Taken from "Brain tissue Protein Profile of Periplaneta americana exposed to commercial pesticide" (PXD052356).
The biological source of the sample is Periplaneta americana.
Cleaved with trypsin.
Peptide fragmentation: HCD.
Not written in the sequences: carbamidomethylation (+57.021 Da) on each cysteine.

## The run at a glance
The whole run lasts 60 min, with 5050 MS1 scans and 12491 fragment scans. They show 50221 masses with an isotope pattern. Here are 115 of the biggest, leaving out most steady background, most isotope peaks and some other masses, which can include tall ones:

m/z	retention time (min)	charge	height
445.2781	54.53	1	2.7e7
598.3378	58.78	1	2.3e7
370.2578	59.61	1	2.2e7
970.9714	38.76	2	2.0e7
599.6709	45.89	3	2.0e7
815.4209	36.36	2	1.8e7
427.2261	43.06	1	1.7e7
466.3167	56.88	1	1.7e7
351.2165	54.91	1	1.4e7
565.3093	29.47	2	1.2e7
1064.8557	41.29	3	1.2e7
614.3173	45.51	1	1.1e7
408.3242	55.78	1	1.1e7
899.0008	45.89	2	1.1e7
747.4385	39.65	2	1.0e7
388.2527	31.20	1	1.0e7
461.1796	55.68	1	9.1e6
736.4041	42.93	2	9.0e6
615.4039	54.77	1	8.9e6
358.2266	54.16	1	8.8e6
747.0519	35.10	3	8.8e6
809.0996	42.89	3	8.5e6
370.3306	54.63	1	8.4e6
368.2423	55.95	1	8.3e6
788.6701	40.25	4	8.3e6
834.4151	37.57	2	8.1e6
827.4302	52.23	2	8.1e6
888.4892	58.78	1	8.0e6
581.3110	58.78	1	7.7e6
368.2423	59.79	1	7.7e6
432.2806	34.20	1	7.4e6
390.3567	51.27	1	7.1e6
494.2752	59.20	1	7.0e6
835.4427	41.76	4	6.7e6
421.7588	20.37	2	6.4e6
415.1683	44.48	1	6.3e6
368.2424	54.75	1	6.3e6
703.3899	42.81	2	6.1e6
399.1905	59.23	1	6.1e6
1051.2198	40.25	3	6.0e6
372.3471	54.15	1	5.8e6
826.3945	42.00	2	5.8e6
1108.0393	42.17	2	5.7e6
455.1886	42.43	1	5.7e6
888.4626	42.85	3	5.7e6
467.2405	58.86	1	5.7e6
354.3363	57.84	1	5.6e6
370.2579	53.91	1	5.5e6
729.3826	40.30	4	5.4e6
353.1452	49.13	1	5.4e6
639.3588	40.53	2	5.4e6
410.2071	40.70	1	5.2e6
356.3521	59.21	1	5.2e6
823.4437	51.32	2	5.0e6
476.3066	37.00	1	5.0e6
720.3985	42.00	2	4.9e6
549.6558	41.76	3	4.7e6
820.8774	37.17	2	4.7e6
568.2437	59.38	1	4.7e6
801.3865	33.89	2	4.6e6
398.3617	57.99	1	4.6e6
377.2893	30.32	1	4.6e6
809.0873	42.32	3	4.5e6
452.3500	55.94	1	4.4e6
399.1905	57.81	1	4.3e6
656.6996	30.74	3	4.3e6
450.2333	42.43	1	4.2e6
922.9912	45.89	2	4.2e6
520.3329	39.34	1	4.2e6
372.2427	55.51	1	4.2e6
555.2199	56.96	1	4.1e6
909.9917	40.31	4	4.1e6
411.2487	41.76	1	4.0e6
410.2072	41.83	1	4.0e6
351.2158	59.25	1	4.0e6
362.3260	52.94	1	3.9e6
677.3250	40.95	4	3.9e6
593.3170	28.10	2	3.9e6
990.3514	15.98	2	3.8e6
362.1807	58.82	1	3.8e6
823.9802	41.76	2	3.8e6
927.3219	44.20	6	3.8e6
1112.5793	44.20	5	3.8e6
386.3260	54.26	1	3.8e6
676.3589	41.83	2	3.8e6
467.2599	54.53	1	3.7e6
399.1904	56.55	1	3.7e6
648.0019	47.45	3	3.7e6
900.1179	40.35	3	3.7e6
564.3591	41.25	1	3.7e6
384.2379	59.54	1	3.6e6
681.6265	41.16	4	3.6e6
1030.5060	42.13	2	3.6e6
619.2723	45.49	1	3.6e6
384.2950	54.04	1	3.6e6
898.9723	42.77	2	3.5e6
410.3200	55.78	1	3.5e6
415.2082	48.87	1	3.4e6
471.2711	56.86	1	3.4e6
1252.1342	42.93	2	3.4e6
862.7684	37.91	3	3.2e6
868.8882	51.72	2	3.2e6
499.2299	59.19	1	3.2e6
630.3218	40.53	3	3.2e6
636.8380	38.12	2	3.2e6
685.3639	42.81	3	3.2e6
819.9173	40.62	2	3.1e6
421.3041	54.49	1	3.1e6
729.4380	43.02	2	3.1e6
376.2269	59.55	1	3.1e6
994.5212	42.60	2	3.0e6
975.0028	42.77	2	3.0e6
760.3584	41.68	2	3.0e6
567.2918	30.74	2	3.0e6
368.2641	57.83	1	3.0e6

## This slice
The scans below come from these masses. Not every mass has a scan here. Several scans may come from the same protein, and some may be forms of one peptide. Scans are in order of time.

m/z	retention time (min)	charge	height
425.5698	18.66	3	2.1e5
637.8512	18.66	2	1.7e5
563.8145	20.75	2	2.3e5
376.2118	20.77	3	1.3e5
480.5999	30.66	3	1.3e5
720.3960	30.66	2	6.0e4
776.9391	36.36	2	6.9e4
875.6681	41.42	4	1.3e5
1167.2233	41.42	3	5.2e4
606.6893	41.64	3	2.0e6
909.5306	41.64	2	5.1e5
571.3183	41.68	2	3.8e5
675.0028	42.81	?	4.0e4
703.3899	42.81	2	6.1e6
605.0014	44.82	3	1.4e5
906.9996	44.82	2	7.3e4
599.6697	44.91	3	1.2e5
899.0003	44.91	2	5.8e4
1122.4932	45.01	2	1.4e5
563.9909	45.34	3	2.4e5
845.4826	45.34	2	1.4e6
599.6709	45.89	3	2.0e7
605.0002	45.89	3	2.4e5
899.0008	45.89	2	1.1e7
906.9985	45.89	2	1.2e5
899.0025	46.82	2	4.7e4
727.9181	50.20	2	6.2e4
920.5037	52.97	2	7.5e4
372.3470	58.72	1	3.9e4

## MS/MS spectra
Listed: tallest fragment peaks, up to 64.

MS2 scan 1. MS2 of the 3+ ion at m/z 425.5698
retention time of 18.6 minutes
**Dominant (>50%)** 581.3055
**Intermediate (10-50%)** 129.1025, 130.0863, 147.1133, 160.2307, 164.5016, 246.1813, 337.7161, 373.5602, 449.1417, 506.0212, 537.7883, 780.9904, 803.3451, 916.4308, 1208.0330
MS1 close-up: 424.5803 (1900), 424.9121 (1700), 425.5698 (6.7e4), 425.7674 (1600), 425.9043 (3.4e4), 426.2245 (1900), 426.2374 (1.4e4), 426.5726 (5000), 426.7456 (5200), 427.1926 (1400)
Sequences that fit:
1. LSDREVDTIVK [95%]
Peak identities:
mz,ion
129.1025,y1-H2O
130.0863,y1-NH3
147.1133,y1
246.1813,y2
537.7883,y9^2
581.3055,y10^2
916.4308,b8

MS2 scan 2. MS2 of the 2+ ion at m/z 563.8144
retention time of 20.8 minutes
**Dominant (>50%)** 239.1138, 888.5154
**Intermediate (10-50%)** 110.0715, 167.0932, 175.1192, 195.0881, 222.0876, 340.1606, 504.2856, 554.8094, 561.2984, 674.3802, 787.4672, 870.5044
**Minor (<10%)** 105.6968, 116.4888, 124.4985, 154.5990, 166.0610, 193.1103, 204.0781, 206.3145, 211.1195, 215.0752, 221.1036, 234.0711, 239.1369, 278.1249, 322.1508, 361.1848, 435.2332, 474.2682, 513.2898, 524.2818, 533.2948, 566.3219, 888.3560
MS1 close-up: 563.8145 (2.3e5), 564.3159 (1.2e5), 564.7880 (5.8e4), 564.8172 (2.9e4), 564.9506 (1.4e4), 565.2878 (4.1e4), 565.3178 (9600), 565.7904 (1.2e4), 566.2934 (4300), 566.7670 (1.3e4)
Sequences that fit:
1. THTLLSLGER [99%]
Peak identities:
mz,ion
110.0715,H immonium
175.1192,y1
211.1195,a2
221.1036,b2-H2O
239.1138,b2
322.1508,b3-H2O
340.1606,b3
361.1848,y3
435.2332,b4-H2O
474.2682,y4
504.2856,y9-H2O^2
513.2898,y9^2
554.8094,precursor-H2O^2
561.2984,y5
674.3802,y6
787.4672,y7
870.5044,y8-H2O
888.5154,y8

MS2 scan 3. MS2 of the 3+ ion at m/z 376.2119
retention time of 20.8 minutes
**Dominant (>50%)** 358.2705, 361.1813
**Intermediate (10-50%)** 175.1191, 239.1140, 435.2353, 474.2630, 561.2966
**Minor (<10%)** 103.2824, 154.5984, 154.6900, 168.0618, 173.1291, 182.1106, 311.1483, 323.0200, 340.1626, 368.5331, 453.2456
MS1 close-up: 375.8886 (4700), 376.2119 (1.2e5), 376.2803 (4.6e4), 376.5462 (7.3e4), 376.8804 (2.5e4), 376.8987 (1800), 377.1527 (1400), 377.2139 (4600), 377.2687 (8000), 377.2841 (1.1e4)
Same neutral mass as scan 2, at another charge and at about the same time. Shared peaks include that scan's b2, b3, y1, y3, y4 and y5.
Sequences that fit:
1. THTLLSLGER [99%]
Peak identities:
mz,ion
175.1191,y1
239.1140,b2
340.1626,b3
361.1813,y3
435.2353,b4-H2O
453.2456,b4
474.2630,y4
561.2966,y5

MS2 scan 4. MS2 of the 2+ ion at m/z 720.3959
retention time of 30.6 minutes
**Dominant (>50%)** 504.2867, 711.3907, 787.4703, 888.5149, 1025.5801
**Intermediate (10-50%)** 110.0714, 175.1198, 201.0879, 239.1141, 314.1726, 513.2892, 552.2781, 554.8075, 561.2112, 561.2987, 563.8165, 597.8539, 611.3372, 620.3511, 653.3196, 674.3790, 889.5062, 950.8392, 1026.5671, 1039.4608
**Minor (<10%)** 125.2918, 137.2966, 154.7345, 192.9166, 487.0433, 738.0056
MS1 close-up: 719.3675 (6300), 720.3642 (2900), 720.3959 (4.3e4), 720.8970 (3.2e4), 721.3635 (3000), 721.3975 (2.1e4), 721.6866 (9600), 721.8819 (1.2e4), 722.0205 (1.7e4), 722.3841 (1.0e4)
Compared with scan 2, this peptide measures about 313.16 Da heavier. Shared peaks include that scan's y1, y5, y6, y7, y8 and y9^2. Shifted by that mass: scan 2's b2 to 552.2781 (b5 here), b3 to 653.3196 (b6 here).
Sequences that fit:
1. AELTHTLLSLGER [99%]
Peak identities:
mz,ion
110.0714,H immonium
175.1198,y1
201.0879,b2
239.1141,internal-TH
314.1726,b3
504.2867,y9-H2O^2
513.2892,y9^2
552.2781,b5
554.8075,y10-H2O^2
561.2987,y5
563.8165,y10^2
620.3511,y11^2
653.3196,b6
674.3790,y6
711.3907,precursor-H2O^2
787.4703,y7
888.5149,y8
1025.5801,y9

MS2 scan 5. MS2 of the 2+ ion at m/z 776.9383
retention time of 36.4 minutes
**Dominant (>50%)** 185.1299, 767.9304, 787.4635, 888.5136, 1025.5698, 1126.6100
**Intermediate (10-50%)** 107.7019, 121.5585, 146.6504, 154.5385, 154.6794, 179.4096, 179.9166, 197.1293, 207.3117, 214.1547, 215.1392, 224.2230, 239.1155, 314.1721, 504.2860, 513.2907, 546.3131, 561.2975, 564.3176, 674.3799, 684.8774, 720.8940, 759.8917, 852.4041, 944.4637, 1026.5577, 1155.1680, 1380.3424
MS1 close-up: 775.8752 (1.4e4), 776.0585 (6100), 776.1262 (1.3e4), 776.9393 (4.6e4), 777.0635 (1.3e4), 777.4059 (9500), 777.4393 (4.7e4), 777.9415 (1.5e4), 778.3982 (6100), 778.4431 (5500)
Relative to scan 4, the neutral mass is about 113.08 Da heavier. The peaks in common include that scan's y5, y6, y7, y8, y9 and y9^2. Moved by the same mass: scan 4's b2 to 314.1721 (b3 here).
Sequences that fit:
1. LAELTHTLLSLGER [99%]
Peak identities:
mz,ion
185.1299,b2
197.1293,internal-LT-H2O
215.1392,internal-LT
239.1155,internal-TH
314.1721,b3
504.2860,y9-H2O^2
513.2907,y9^2
561.2975,y5
674.3799,y6
684.8774,y12^2
767.9304,precursor-H2O^2
787.4635,y7
888.5136,y8
1025.5698,y9
1126.6100,y10

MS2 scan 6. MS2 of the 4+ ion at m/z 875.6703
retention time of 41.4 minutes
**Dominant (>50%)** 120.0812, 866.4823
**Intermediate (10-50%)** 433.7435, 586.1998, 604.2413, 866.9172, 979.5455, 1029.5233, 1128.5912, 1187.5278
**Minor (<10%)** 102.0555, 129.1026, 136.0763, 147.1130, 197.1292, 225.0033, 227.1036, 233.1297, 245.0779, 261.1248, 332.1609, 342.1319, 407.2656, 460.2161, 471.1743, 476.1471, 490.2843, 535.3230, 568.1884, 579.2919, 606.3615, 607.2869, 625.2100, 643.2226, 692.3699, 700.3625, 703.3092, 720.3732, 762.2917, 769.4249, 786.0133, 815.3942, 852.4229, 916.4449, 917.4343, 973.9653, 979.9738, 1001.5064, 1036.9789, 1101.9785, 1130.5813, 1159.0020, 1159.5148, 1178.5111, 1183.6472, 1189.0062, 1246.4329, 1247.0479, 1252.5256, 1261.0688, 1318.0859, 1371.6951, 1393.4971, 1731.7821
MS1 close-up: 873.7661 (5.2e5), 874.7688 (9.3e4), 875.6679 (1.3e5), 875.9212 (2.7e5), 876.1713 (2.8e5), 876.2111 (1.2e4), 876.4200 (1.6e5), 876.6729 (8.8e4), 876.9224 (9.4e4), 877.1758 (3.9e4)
Sequences that fit:
1. LSDREVDTIVKDCAEPEDEDGFIPYAQFLK [99%]
Peak identities:
mz,ion
102.0555,E immonium
120.0812,F immonium
129.1026,y1-H2O
136.0763,Y immonium
147.1130,y1
227.1036,internal-EP
233.1297,internal-PY-CO
245.0779,internal-ED
261.1248,internal-PY
332.1609,internal-PYA
342.1319,internal-PED
407.2656,y3
433.7435,y7^2
460.2161,internal-PYAQ
471.1743,internal-EPED
476.1471,internal-DCAE
490.2843,y8^2
535.3230,y4
586.1998,internal-PEDED
606.3615,y5
607.2869,internal-PYAQF
643.2226,internal-PEDEDG
700.3625,b6
720.3732,internal-PYAQFL
769.4249,y6
815.3942,b7
866.4823,y7
916.4449,b8
1029.5233,b9
1036.9789,b18^2
1128.5912,b10
1159.0020,b20^2
1178.5111,b21-H2O^2
1183.6472,y10
1187.5278,b21^2
1252.5256,b22-NH3^2
1261.0688,b22^2
1371.6951,b12

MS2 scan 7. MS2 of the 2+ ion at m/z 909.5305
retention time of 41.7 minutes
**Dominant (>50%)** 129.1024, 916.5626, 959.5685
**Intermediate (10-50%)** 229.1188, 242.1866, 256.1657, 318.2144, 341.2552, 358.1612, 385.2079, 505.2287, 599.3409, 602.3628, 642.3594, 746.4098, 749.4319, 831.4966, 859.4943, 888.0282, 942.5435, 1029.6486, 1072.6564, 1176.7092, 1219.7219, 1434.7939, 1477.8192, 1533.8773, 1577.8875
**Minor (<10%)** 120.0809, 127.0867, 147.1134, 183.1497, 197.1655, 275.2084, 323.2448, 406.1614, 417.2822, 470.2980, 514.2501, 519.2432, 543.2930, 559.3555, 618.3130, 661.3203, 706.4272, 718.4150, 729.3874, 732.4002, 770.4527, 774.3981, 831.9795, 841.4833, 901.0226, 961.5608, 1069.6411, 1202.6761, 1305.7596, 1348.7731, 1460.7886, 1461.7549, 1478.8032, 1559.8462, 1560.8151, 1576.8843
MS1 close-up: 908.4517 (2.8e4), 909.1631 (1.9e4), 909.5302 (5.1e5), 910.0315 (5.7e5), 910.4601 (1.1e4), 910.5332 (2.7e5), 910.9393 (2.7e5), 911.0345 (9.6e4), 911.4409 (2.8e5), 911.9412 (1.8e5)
Sequences that fit:
1. LKVEEFLPIFGQVK[+43.0058]K [90%]
Peak identities:
mz,ion
120.0809,F immonium
129.1024,y1-H2O
147.1134,y1
229.1188,internal-VE
242.1866,b2
318.2144,y2
323.2448,b3-H2O
341.2552,b3
358.1612,internal-VEE
406.1614,internal-EEF
417.2822,y3
470.2980,b4
505.2287,internal-VEEF
519.2432,internal-EEFL
543.2930,internal-PIFGQ
599.3409,b5
602.3628,y5
642.3594,internal-PIFGQV
718.4150,a6
729.3874,b6-NH3
732.4002,y6-NH3
746.4098,b6
749.4319,y6
831.4966,a7
841.4833,b7-H2O
859.4943,b7
901.0226,precursor-NH3^2
942.5435,y8-NH3
959.5685,y8
1069.6411,b9
1072.6564,y9
1219.7219,y10
1348.7731,y11
1460.7886,y12-NH3
1477.8192,y12
1559.8462,y13-NH3
1576.8843,y13
1577.8875,y13 iso1

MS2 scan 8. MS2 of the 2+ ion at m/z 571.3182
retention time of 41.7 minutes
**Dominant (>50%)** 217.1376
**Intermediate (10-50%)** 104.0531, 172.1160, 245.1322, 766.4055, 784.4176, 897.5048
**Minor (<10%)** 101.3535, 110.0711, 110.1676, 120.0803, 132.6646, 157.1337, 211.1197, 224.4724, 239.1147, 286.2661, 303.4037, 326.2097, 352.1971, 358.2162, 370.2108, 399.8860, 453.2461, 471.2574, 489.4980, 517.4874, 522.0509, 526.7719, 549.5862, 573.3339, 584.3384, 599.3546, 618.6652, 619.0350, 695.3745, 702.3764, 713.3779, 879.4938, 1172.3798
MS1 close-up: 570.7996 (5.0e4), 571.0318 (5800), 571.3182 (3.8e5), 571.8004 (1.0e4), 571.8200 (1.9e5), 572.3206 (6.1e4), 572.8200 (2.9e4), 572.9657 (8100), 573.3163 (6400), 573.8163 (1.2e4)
Sequences that fit:
1. MLLAELTHTL [99%]
Peak identities:
mz,ion
104.0531,M immonium
110.0711,H immonium
211.1197,internal-TH-CO
217.1376,a2
239.1147,internal-TH
245.1322,b2
352.1971,y3-H2O
358.2162,b3
370.2108,y3
453.2461,y4-H2O
471.2574,y4
584.3384,y5
695.3745,y6-H2O
713.3779,y6
766.4055,y7-H2O
784.4176,y7
879.4938,y8-H2O
897.5048,y8

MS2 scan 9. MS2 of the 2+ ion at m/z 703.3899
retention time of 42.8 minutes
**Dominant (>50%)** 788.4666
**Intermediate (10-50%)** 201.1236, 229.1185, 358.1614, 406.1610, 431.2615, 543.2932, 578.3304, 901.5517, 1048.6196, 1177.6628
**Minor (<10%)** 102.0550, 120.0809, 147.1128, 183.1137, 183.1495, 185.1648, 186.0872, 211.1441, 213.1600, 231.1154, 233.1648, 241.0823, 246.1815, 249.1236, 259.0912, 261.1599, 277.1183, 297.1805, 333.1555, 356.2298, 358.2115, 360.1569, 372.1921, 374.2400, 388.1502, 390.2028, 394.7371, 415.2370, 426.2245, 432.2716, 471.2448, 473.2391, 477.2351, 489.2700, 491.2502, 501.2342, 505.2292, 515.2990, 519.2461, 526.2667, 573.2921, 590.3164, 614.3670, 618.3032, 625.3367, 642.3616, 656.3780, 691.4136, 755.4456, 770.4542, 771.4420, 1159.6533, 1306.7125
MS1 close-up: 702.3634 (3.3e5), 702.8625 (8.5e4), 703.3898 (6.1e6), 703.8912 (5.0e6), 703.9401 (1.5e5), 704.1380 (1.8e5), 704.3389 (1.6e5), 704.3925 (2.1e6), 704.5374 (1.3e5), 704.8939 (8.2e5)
Sequences that fit:
1. VEEFLPIFGQVK [99%]
Peak identities:
mz,ion
102.0550,E immonium
120.0809,F immonium
147.1128,y1
183.1495,internal-LP-CO
186.0872,internal-GQ
201.1236,a2
211.1441,internal-LP
229.1185,b2
233.1648,internal-FL-CO
241.0823,internal-EE-H2O
246.1815,y2
249.1236,internal-EF-CO
259.0912,internal-EE
261.1599,internal-FL
277.1183,internal-EF
333.1555,internal-FGQ
356.2298,y3-H2O
358.1614,b3
358.2115,internal-FLP
372.1921,internal-EFL-H2O
374.2400,y3
388.1502,internal-EEF-H2O
390.2028,internal-EFL
394.7371,y7^2
406.1610,internal-EEF
415.2370,internal-PIFG
431.2615,y4
477.2351,a4
505.2292,b4
519.2461,internal-EEFL
543.2932,internal-PIFGQ
578.3304,y5
642.3616,internal-PIFGQV
691.4136,y6
771.4420,y7-NH3
788.4666,y7
901.5517,y8
1048.6196,y9
1159.6533,y10-H2O
1177.6628,y10
1306.7125,y11

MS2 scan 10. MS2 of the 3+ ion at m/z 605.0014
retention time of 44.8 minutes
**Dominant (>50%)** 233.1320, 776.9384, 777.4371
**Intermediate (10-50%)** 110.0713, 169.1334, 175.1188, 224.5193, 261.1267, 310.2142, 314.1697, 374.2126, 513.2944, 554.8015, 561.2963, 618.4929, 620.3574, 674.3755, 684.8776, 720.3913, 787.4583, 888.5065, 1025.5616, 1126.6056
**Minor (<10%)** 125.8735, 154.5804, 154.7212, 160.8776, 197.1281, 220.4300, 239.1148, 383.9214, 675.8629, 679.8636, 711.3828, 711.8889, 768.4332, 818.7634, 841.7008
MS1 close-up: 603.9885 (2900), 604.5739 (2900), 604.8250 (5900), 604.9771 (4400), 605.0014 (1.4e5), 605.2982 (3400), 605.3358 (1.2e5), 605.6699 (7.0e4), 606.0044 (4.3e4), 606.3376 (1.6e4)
Compared with scan 5, this peptide measures about 260.12 Da heavier. The peaks in common include that scan's y5, y6, y7, y8, y9, y9^2, y10 and y12^2.
Sequences that fit:
1. M[+15.9949]LLAELTHTLLSLGER [99%]
Peak identities:
mz,ion
110.0713,H immonium
175.1188,y1
197.1281,b2-CH4SO
233.1320,a2
239.1148,internal-TH
261.1267,b2
310.2142,b3-CH4SO
314.1697,internal-LAE
374.2126,b3
513.2944,y9^2
554.8015,y10-H2O^2
561.2963,y5
620.3574,y11^2
674.3755,y6
675.8629,y12-H2O^2
684.8776,y12^2
711.3828,y13-H2O^2
711.8889,y13-NH3^2
720.3913,y13^2
768.4332,y14-NH3^2
776.9384,y14^2
777.4371,y14^2 iso1
787.4583,y7
888.5065,y8
1025.5616,y9
1126.6056,y10

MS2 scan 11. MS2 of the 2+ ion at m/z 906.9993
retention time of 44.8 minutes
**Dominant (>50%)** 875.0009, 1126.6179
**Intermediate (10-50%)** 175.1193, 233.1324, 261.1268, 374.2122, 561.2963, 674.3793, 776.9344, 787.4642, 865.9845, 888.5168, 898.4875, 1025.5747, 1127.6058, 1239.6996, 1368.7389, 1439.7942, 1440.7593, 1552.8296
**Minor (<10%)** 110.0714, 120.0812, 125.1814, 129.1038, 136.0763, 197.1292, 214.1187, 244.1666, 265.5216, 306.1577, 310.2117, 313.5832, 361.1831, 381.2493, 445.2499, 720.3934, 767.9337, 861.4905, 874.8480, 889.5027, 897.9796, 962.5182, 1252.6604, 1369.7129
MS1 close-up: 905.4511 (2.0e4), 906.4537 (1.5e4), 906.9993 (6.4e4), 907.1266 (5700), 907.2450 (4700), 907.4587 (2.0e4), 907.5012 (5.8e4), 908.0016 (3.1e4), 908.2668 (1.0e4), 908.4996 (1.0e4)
Same neutral mass as scan 10, in a different charge state and at about the same time. The peaks in common include scan 10's y5, y6, y7, y8, y9, y10, y13^2 and y14^2.
Sequences that fit:
1. M[+15.9949]LLAELTHTLLSLGER [99%]
Peak identities:
mz,ion
110.0714,H immonium
175.1193,y1
197.1292,b2-CH4SO
233.1324,a2
261.1268,b2
310.2117,b3-CH4SO
361.1831,y3
374.2122,b3
381.2493,b4-CH4SO
445.2499,b4
561.2963,y5
674.3793,y6
720.3934,y13^2
767.9337,y14-H2O^2
776.9344,y14^2
787.4642,y7
875.0009,precursor-CH4SO^2
888.5168,y8
897.9796,precursor-H2O^2
898.4875,precursor-NH3^2
1025.5747,y9
1126.6179,y10
1239.6996,y11
1368.7389,y12
1439.7942,y13

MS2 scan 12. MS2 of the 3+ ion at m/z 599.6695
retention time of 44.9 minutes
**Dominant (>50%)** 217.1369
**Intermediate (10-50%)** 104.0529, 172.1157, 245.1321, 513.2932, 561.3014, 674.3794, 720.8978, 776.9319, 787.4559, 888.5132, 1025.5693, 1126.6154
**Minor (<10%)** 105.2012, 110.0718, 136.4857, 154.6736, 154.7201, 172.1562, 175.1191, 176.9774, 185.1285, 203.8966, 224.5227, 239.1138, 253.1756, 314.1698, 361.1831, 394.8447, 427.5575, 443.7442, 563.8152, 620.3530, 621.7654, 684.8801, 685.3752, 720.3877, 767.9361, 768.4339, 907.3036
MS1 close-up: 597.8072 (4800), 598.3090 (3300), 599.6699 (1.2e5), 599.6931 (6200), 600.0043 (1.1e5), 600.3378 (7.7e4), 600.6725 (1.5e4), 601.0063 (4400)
Against scan 10, this peptide measures about 16.00 Da lighter. Shared peaks include scan 10's y8, y9, y9^2, y10, y11^2, y12^2, y13^2 and y14^2. Shifted by that mass: that scan's b2 to 245.1321.
Sequences that fit:
1. MLLAELTHTLLSLGER [99%]
Peak identities:
mz,ion
104.0529,M immonium
110.0718,H immonium
175.1191,y1
185.1285,internal-LA
217.1369,a2
239.1138,internal-TH
245.1321,b2
314.1698,internal-LAE
361.1831,y3
513.2932,y9^2
561.3014,y5
563.8152,y10^2
620.3530,y11^2
674.3794,y6
684.8801,y12^2
720.3877,y13^2
767.9361,y14-H2O^2
768.4339,y14-NH3^2
776.9319,y14^2
787.4559,y7
888.5132,y8
1025.5693,y9
1126.6154,y10

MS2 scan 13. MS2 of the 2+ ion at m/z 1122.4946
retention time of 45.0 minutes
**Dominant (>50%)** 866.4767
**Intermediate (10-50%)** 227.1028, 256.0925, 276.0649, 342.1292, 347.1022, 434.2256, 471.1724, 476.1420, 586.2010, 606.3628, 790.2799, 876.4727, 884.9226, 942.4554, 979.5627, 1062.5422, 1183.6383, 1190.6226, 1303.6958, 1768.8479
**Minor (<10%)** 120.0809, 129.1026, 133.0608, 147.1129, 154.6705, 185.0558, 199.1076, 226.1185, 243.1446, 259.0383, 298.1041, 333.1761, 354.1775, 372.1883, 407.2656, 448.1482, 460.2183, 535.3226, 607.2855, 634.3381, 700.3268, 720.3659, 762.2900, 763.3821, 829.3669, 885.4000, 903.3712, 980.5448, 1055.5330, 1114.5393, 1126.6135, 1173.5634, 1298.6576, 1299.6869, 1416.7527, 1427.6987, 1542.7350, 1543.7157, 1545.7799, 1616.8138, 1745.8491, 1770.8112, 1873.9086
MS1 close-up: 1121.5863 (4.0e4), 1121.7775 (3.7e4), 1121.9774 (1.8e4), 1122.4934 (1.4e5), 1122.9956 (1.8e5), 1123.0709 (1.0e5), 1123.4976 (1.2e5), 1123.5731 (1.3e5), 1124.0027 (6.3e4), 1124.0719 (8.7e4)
Against scan 6, this peptide measures about 1255.68 Da lighter. The peaks in common include scan 6's y1, y3, y4, y5, y7 and y10.
Sequences that fit:
1. DCAEPEDEDGFIPYAQFLK [99%]
Peak identities:
mz,ion
120.0809,F immonium
129.1026,y1-H2O
147.1129,y1
199.1076,internal-EP-CO
227.1028,internal-EP
276.0649,b2
342.1292,internal-PED
347.1022,b3
407.2656,y3
448.1482,a4
460.2183,internal-PYAQ
471.1724,internal-EPED
476.1420,b4
535.3226,y4
586.2010,internal-PEDED
606.3628,y5
607.2855,internal-PYAQF
720.3659,internal-PYAQFL
866.4767,y7
884.9226,y15^2
979.5627,y8
1126.6135,y9
1183.6383,y10
1298.6576,y11
1427.6987,y12
1542.7350,y13
1768.8479,y15

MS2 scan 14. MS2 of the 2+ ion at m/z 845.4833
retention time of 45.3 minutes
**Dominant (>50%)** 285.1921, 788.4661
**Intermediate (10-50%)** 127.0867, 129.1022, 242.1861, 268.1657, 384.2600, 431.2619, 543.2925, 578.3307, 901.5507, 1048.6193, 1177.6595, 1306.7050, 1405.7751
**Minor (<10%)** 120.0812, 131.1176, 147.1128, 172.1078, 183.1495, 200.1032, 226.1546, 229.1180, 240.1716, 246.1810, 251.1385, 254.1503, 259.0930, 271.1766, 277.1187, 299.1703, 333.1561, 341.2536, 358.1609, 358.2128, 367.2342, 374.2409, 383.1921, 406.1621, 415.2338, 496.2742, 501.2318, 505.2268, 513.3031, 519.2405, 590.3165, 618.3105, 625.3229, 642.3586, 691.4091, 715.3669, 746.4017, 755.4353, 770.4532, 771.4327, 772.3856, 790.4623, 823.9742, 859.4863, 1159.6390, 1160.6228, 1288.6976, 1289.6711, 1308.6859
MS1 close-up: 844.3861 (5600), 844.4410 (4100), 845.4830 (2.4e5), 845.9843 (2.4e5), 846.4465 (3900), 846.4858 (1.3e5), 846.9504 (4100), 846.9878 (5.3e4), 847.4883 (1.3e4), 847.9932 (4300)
Relative to scan 9, this peptide measures about 284.19 Da heavier. Recurring here: scan 9's y4, y5, y6, y7, y8, y9, y10 and y11. Moved by the same mass: that scan's b2 to 513.3031 (b4 here).
Sequences that fit:
1. LK[+43.0058]VEEFLPIFGQVK [90%]
Peak identities:
mz,ion
120.0812,F immonium
129.1022,y1-H2O
147.1128,y1
229.1180,internal-VE
246.1810,y2
259.0930,internal-EE
268.1657,b2-NH3
271.1766,internal-K[+43.0058]V
277.1187,internal-EF
285.1921,b2
333.1561,internal-FGQ
358.1609,internal-VEE
358.2128,internal-FLP
367.2342,b3-NH3
374.2409,y3
384.2600,b3
406.1621,internal-EEF
415.2338,internal-PIFG
431.2619,y4
496.2742,b4-NH3
505.2268,internal-VEEF
513.3031,b4
543.2925,internal-PIFGQ
578.3307,y5
625.3229,b5-NH3
642.3586,internal-PIFGQV
691.4091,y6
771.4327,y7-NH3
772.3856,b6-NH3
788.4661,y7
901.5507,y8
1048.6193,y9
1177.6595,y10
1288.6976,y11-H2O
1289.6711,y11-NH3
1306.7050,y11
1405.7751,y12

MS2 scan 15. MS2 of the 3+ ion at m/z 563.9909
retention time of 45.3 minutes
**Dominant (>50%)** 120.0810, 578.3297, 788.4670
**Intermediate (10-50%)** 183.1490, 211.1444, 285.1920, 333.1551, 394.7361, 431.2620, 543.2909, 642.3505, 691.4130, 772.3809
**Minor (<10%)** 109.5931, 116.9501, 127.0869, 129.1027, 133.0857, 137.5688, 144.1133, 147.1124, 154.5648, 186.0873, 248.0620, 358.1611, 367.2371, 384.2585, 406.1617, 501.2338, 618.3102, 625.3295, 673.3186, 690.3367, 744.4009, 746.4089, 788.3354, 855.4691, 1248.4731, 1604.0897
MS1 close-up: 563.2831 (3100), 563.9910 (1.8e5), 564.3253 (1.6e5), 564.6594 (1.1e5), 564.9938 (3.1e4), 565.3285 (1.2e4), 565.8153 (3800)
Same neutral mass as scan 14, at another charge and at about the same time. Recurring here: that scan's b2, b3, y1, y4, y5, y6 and y7.
Sequences that fit:
1. LK[+43.0058]VEEFLPIFGQVK [80%]
2. [+43.0058]-LKVEEFLPIFGQVK [10%]
The site of the modification is ambiguous.
Peak identities (first sequence):
mz,ion
120.0810,F immonium
129.1027,y1-H2O
147.1124,y1
183.1490,internal-LP-CO
186.0873,internal-GQ
211.1444,internal-LP
285.1920,b2
333.1551,internal-FGQ
358.1611,internal-VEE
367.2371,b3-NH3
384.2585,b3
394.7361,y7^2
406.1617,internal-EEF
431.2620,y4
543.2909,internal-PIFGQ
578.3297,y5
642.3505,b5
691.4130,y6
772.3809,b6-NH3
788.4670,y7

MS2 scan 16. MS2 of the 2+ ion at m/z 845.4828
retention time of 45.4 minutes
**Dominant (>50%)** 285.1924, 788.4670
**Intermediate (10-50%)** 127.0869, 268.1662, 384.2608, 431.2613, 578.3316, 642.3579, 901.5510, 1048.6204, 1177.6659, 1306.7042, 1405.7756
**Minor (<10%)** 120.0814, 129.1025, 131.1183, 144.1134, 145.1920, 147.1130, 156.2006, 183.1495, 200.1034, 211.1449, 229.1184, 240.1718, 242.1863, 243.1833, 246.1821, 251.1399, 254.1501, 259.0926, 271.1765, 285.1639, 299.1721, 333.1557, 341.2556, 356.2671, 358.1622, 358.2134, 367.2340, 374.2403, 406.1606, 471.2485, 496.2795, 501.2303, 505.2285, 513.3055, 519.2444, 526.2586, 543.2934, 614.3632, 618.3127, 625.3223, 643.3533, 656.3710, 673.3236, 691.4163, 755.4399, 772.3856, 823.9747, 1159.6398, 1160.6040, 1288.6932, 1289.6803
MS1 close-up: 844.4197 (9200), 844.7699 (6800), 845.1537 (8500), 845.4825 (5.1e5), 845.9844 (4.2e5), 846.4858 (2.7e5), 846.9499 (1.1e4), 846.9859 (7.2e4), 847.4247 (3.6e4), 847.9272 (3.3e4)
The same precursor as scan 14 and at about the same time. Shared peaks include that scan's y5, y6, y7, y8, y9, y10, y11 and y12.
Sequences that fit:
1. LK[+43.0058]VEEFLPIFGQVK [90%]
Peak identities:
mz,ion
120.0814,F immonium
129.1025,y1-H2O
147.1130,y1
183.1495,internal-LP-CO
211.1449,internal-LP
229.1184,internal-VE
243.1833,internal-K[+43.0058]V-CO
246.1821,y2
259.0926,internal-EE
268.1662,b2-NH3
271.1765,internal-K[+43.0058]V
285.1924,b2
333.1557,internal-FGQ
356.2671,a3
358.1622,internal-VEE
358.2134,internal-FLP
367.2340,b3-NH3
374.2403,y3
384.2608,b3
406.1606,internal-EEF
431.2613,y4
496.2795,b4-NH3
505.2285,internal-VEEF
513.3055,b4
519.2444,internal-EEFL
543.2934,internal-PIFGQ
578.3316,y5
625.3223,b5-NH3
642.3579,internal-PIFGQV
691.4163,y6
772.3856,b6-NH3
788.4670,y7
901.5510,y8
1048.6204,y9
1177.6659,y10
1288.6932,y11-H2O
1289.6803,y11-NH3
1306.7042,y11
1405.7756,y12

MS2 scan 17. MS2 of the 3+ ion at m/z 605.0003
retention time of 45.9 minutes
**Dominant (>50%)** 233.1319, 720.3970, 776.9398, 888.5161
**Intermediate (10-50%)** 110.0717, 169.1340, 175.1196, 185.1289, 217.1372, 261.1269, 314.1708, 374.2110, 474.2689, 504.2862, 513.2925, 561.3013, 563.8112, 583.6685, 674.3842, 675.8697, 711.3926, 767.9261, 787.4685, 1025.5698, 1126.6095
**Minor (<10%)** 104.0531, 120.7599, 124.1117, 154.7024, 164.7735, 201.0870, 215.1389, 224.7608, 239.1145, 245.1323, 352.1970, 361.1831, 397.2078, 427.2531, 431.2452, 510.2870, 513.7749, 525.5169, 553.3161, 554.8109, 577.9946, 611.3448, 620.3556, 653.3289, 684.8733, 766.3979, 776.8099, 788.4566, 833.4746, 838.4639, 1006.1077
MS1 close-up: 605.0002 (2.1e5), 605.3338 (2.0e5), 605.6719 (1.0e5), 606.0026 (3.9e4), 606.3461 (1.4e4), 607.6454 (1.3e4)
The same precursor as scan 10. Shared peaks include scan 10's y8, y9, y9^2, y10, y11^2, y12^2, y13^2 and y14^2.
Sequences that fit:
1. M[+15.9949]LLAELTHTLLSLGER [99%]
Peak identities:
mz,ion
104.0531,M immonium
110.0717,H immonium
175.1196,y1
185.1289,internal-LA
201.0870,internal-AE
215.1389,internal-LT
233.1319,a2
239.1145,internal-TH
261.1269,b2
314.1708,internal-LAE
352.1970,internal-LTH
361.1831,y3
374.2110,b3
427.2531,internal-LLAE
474.2689,y4
504.2862,y9-H2O^2
513.2925,y9^2
513.7749,b9^2
554.8109,y10-H2O^2
561.3013,y5
563.8112,y10^2
583.6685,precursor-CH4SO^3
611.3448,y11-H2O^2
620.3556,y11^2
674.3842,y6
675.8697,y12-H2O^2
684.8733,y12^2
711.3926,y13-H2O^2
720.3970,y13^2
767.9261,y14-H2O^2
776.9398,y14^2
787.4685,y7
833.4746,y15^2
888.5161,y8
1025.5698,y9
1126.6095,y10

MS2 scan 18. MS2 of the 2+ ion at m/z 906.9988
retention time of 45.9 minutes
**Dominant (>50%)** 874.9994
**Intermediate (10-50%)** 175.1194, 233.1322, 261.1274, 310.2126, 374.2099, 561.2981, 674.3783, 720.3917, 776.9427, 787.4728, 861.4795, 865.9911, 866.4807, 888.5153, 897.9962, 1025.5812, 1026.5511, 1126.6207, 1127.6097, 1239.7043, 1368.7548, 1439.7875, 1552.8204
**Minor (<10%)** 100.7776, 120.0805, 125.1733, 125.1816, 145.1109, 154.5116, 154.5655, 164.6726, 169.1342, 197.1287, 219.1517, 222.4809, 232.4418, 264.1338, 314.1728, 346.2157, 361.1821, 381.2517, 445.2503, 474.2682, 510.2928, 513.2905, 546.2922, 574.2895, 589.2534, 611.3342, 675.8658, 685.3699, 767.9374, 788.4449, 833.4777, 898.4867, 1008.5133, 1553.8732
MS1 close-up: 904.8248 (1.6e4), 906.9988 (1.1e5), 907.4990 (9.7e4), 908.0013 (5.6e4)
Same neutral mass as scan 10, in a different charge state. Recurring here: scan 10's y6, y7, y8, y9, y9^2, y10, y13^2 and y14^2.
Sequences that fit:
1. M[+15.9949]LLAELTHTLLSLGER [99%]
Peak identities:
mz,ion
175.1194,y1
197.1287,b2-CH4SO
233.1322,a2
261.1274,b2
310.2126,b3-CH4SO
314.1728,internal-LAE
346.2157,a3
361.1821,y3
374.2099,b3
381.2517,b4-CH4SO
445.2503,b4
474.2682,y4
510.2928,b5-CH4SO
513.2905,y9^2
546.2922,a5
561.2981,y5
574.2895,b5
674.3783,y6
675.8658,y12-H2O^2
720.3917,y13^2
767.9374,y14-H2O^2
776.9427,y14^2
787.4728,y7
833.4777,y15^2
861.4795,b8-CH4SO
874.9994,precursor-CH4SO^2
888.5153,y8
897.9962,precursor-H2O^2
898.4867,precursor-NH3^2
1008.5133,b9-H2O
1025.5812,y9
1126.6207,y10
1239.7043,y11
1368.7548,y12
1439.7875,y13

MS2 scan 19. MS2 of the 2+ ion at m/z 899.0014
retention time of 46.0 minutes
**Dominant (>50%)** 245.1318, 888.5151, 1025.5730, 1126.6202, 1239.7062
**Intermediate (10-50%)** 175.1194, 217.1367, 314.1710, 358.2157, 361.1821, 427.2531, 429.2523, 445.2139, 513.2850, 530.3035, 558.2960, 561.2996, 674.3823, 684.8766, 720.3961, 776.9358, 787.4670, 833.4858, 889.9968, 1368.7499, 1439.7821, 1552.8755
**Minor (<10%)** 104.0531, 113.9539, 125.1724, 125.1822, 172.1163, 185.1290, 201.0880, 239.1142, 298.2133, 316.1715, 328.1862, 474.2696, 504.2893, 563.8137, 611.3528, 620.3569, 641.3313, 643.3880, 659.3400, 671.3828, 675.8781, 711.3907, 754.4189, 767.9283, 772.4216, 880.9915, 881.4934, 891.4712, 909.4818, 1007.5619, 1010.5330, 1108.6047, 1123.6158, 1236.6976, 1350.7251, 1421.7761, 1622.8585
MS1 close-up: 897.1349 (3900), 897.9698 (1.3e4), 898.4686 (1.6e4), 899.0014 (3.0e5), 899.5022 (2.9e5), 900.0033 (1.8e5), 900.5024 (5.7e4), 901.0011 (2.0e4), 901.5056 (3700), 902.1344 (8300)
The same neutral mass as scan 12, in a different charge state. The peaks in common include scan 12's y9, y9^2, y10, y10^2, y11^2, y12^2, y13^2 and y14^2.
Sequences that fit:
1. MLLAELTHTLLSLGER [99%]
Peak identities:
mz,ion
104.0531,M immonium
175.1194,y1
185.1290,internal-LA
201.0880,internal-AE
217.1367,a2
239.1142,internal-TH
245.1318,b2
298.2133,internal-LLA
314.1710,internal-LAE
358.2157,b3
361.1821,y3
427.2531,internal-LLAE
429.2523,b4
474.2696,y4
504.2893,y9-H2O^2
513.2850,y9^2
530.3035,a5
558.2960,b5
561.2996,y5
563.8137,y10^2
611.3528,y11-H2O^2
620.3569,y11^2
643.3880,a6
671.3828,b6
674.3823,y6
675.8781,y12-H2O^2
684.8766,y12^2
711.3907,y13-H2O^2
720.3961,y13^2
754.4189,b7-H2O
767.9283,y14-H2O^2
772.4216,b7
776.9358,y14^2
787.4670,y7
833.4858,y15^2
881.4934,a8
888.5151,y8
889.9968,precursor-H2O^2
891.4712,b8-H2O
909.4818,b8
1007.5619,y9-H2O
1010.5330,b9
1025.5730,y9
1108.6047,y10-H2O
1123.6158,b10
1126.6202,y10
1236.6976,b11
1239.7062,y11
1350.7251,y12-H2O
1368.7499,y12
1421.7761,y13-H2O
1439.7821,y13
1552.8755,y14

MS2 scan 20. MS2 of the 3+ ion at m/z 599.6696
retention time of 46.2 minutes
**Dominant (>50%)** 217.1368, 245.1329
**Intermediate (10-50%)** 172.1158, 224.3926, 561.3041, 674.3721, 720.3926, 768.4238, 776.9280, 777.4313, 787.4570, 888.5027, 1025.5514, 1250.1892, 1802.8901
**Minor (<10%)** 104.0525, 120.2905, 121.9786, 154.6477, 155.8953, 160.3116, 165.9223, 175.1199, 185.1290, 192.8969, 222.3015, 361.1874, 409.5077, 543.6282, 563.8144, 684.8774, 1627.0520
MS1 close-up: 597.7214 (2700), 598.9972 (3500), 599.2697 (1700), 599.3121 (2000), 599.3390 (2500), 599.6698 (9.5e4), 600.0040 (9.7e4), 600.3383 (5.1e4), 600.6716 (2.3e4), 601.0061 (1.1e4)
Same precursor as scan 12. Shared peaks include that scan's y5, y6, y7, y8, y10^2, y12^2, y13^2 and y14^2.
Sequences that fit:
1. MLLAELTHTLLSLGER [99%]
Peak identities:
mz,ion
104.0525,M immonium
175.1199,y1
185.1290,internal-LA
217.1368,a2
245.1329,b2
361.1874,y3
561.3041,y5
563.8144,y10^2
674.3721,y6
684.8774,y12^2
720.3926,y13^2
768.4238,y14-NH3^2
776.9280,y14^2
777.4313,y14^2 iso1
787.4570,y7
888.5027,y8

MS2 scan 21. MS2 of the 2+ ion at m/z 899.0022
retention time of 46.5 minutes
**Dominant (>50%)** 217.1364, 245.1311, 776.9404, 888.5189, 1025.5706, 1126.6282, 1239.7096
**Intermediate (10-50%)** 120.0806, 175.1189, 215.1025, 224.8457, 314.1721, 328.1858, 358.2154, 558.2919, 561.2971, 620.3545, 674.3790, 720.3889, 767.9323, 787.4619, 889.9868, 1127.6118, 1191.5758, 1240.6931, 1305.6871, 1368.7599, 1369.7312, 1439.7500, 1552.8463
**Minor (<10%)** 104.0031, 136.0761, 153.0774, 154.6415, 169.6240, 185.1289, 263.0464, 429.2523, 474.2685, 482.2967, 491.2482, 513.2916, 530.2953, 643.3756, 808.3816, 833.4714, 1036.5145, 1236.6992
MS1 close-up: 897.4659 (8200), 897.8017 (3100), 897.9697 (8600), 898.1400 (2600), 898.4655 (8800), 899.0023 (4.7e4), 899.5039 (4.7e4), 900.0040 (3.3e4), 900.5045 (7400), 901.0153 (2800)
Same precursor as scan 19 and at about the same time. The peaks in common include scan 19's y10, y11, y11^2, y12, y13^2, y14, y14^2 and y15^2.
Sequences that fit:
1. MLLAELTHTLLSLGER [99%]
Peak identities:
mz,ion
175.1189,y1
185.1289,internal-LA
217.1364,a2
245.1311,b2
314.1721,internal-LAE
358.2154,b3
429.2523,b4
474.2685,y4
513.2916,y9^2
530.2953,a5
558.2919,b5
561.2971,y5
620.3545,y11^2
674.3790,y6
720.3889,y13^2
767.9323,y14-H2O^2
776.9404,y14^2
787.4619,y7
833.4714,y15^2
888.5189,y8
889.9868,precursor-H2O^2
1025.5706,y9
1126.6282,y10
1236.6992,b11
1239.7096,y11
1368.7599,y12
1552.8463,y14

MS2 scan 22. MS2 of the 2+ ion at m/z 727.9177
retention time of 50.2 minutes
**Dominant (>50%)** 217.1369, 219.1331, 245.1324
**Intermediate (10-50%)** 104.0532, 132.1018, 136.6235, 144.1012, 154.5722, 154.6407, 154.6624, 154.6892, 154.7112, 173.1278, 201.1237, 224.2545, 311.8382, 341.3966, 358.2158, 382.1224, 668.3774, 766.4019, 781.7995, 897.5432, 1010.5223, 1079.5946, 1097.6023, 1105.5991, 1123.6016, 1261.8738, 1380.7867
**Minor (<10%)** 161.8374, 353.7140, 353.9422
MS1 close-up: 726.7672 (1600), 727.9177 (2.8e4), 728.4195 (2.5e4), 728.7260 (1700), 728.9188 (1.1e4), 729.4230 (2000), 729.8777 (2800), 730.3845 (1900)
Relative to scan 8, the neutral mass is about 313.20 Da heavier. The peaks in common include scan 8's b2 and b3. Shifted by that mass: that scan's y5 to 897.5432 (y8 here), y7 to 1097.6023 (y10 here).
Sequences that fit:
1. MLLAELTHTLLSL [99%]
Peak identities:
mz,ion
104.0532,M immonium
132.1018,y1
201.1237,y2-H2O
217.1369,a2
219.1331,y2
245.1324,b2
358.2158,b3
897.5432,y8
1010.5223,b9
1079.5946,y10-H2O
1097.6023,y10
1105.5991,b10-H2O
1123.6016,b10

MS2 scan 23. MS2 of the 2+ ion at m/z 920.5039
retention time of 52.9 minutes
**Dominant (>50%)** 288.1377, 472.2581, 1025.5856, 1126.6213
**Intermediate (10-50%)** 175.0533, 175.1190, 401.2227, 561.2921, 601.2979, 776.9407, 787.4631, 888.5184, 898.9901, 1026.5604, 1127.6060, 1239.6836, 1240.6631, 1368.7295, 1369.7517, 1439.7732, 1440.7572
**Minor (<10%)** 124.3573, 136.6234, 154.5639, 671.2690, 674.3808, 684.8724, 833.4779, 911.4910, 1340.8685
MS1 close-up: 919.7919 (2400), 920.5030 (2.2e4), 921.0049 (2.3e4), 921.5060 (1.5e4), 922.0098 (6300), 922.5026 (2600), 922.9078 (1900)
Against scan 21, the neutral mass is about 43.00 Da heavier. Recurring here: that scan's y6, y7, y8, y9, y10, y11, y14^2 and y15^2. Moved by the same mass: that scan's b2 to 288.1377, b3 to 401.2227, b4 to 472.2581, b5 to 601.2979.
Sequences that fit:
1. [+43.0058]-MLLAELTHTLLSLGER [90%]
Peak identities:
mz,ion
175.0533,b1
175.1190,y1
288.1377,b2
401.2227,b3
472.2581,b4
561.2921,y5
601.2979,b5
674.3808,y6
684.8724,y12^2
776.9407,y14^2
787.4631,y7
833.4779,y15^2
888.5184,y8
911.4910,precursor-H2O^2
1025.5856,y9
1126.6213,y10
1239.6836,y11
1368.7295,y12
1439.7732,y13

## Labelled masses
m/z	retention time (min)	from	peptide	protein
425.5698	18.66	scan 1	LSDREVDTIVK	Myosin light chain alkali (G8XWV3)
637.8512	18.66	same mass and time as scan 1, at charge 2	LSDREVDTIVK	Myosin light chain alkali (G8XWV3)
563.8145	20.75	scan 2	THTLLSLGER	Myosin light chain alkali (G8XWV3)
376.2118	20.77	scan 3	THTLLSLGER	Myosin light chain alkali (G8XWV3)
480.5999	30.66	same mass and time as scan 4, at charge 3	AELTHTLLSLGER	Myosin light chain alkali (G8XWV3)
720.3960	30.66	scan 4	AELTHTLLSLGER	Myosin light chain alkali (G8XWV3)
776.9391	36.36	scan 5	LAELTHTLLSLGER	Myosin light chain alkali (G8XWV3)
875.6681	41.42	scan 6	LSDREVDTIVKDCAEPEDEDGFIPYAQFLK	Myosin light chain alkali (G8XWV3)
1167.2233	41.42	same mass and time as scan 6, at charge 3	LSDREVDTIVKDCAEPEDEDGFIPYAQFLK	Myosin light chain alkali (G8XWV3)
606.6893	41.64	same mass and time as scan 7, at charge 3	LKVEEFLPIFGQVK[+43.0058]K	Myosin light chain alkali (G8XWV3)
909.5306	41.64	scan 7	LKVEEFLPIFGQVK[+43.0058]K	Myosin light chain alkali (G8XWV3)
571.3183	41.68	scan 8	MLLAELTHTL	Myosin light chain alkali (G8XWV3)
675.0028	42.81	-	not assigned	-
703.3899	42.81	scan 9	VEEFLPIFGQVK	Myosin light chain alkali (G8XWV3)
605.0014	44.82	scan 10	M[+15.9949]LLAELTHTLLSLGER	Myosin light chain alkali (G8XWV3)
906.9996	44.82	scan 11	M[+15.9949]LLAELTHTLLSLGER	Myosin light chain alkali (G8XWV3)
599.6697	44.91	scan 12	MLLAELTHTLLSLGER	Myosin light chain alkali (G8XWV3)
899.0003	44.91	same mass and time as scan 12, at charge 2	MLLAELTHTLLSLGER	Myosin light chain alkali (G8XWV3)
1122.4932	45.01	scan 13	DCAEPEDEDGFIPYAQFLK	Myosin light chain alkali (G8XWV3)
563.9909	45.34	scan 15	LK[+43.0058]VEEFLPIFGQVK (site uncertain)	Myosin light chain alkali (G8XWV3)
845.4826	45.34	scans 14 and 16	LK[+43.0058]VEEFLPIFGQVK	Myosin light chain alkali (G8XWV3)
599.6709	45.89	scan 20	MLLAELTHTLLSLGER	Myosin light chain alkali (G8XWV3)
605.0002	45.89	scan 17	M[+15.9949]LLAELTHTLLSLGER	Myosin light chain alkali (G8XWV3)
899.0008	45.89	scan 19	MLLAELTHTLLSLGER	Myosin light chain alkali (G8XWV3)
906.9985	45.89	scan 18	M[+15.9949]LLAELTHTLLSLGER	Myosin light chain alkali (G8XWV3)
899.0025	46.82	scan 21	MLLAELTHTLLSLGER	Myosin light chain alkali (G8XWV3)
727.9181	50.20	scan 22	MLLAELTHTLLSL	Myosin light chain alkali (G8XWV3)
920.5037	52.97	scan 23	[+43.0058]-MLLAELTHTLLSLGER	Myosin light chain alkali (G8XWV3)
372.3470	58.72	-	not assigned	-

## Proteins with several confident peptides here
- Scans 1, 2, 3, 4, 5, 6, 7, 8, 9, 10, 11, 12, 13, 14, 15, 16, 17, 18, 19, 20, 21, 22 and 23: 12 peptides of Myosin light chain alkali (G8XWV3). These scans cover residues 63-77 and 102-147 of its 151 residues.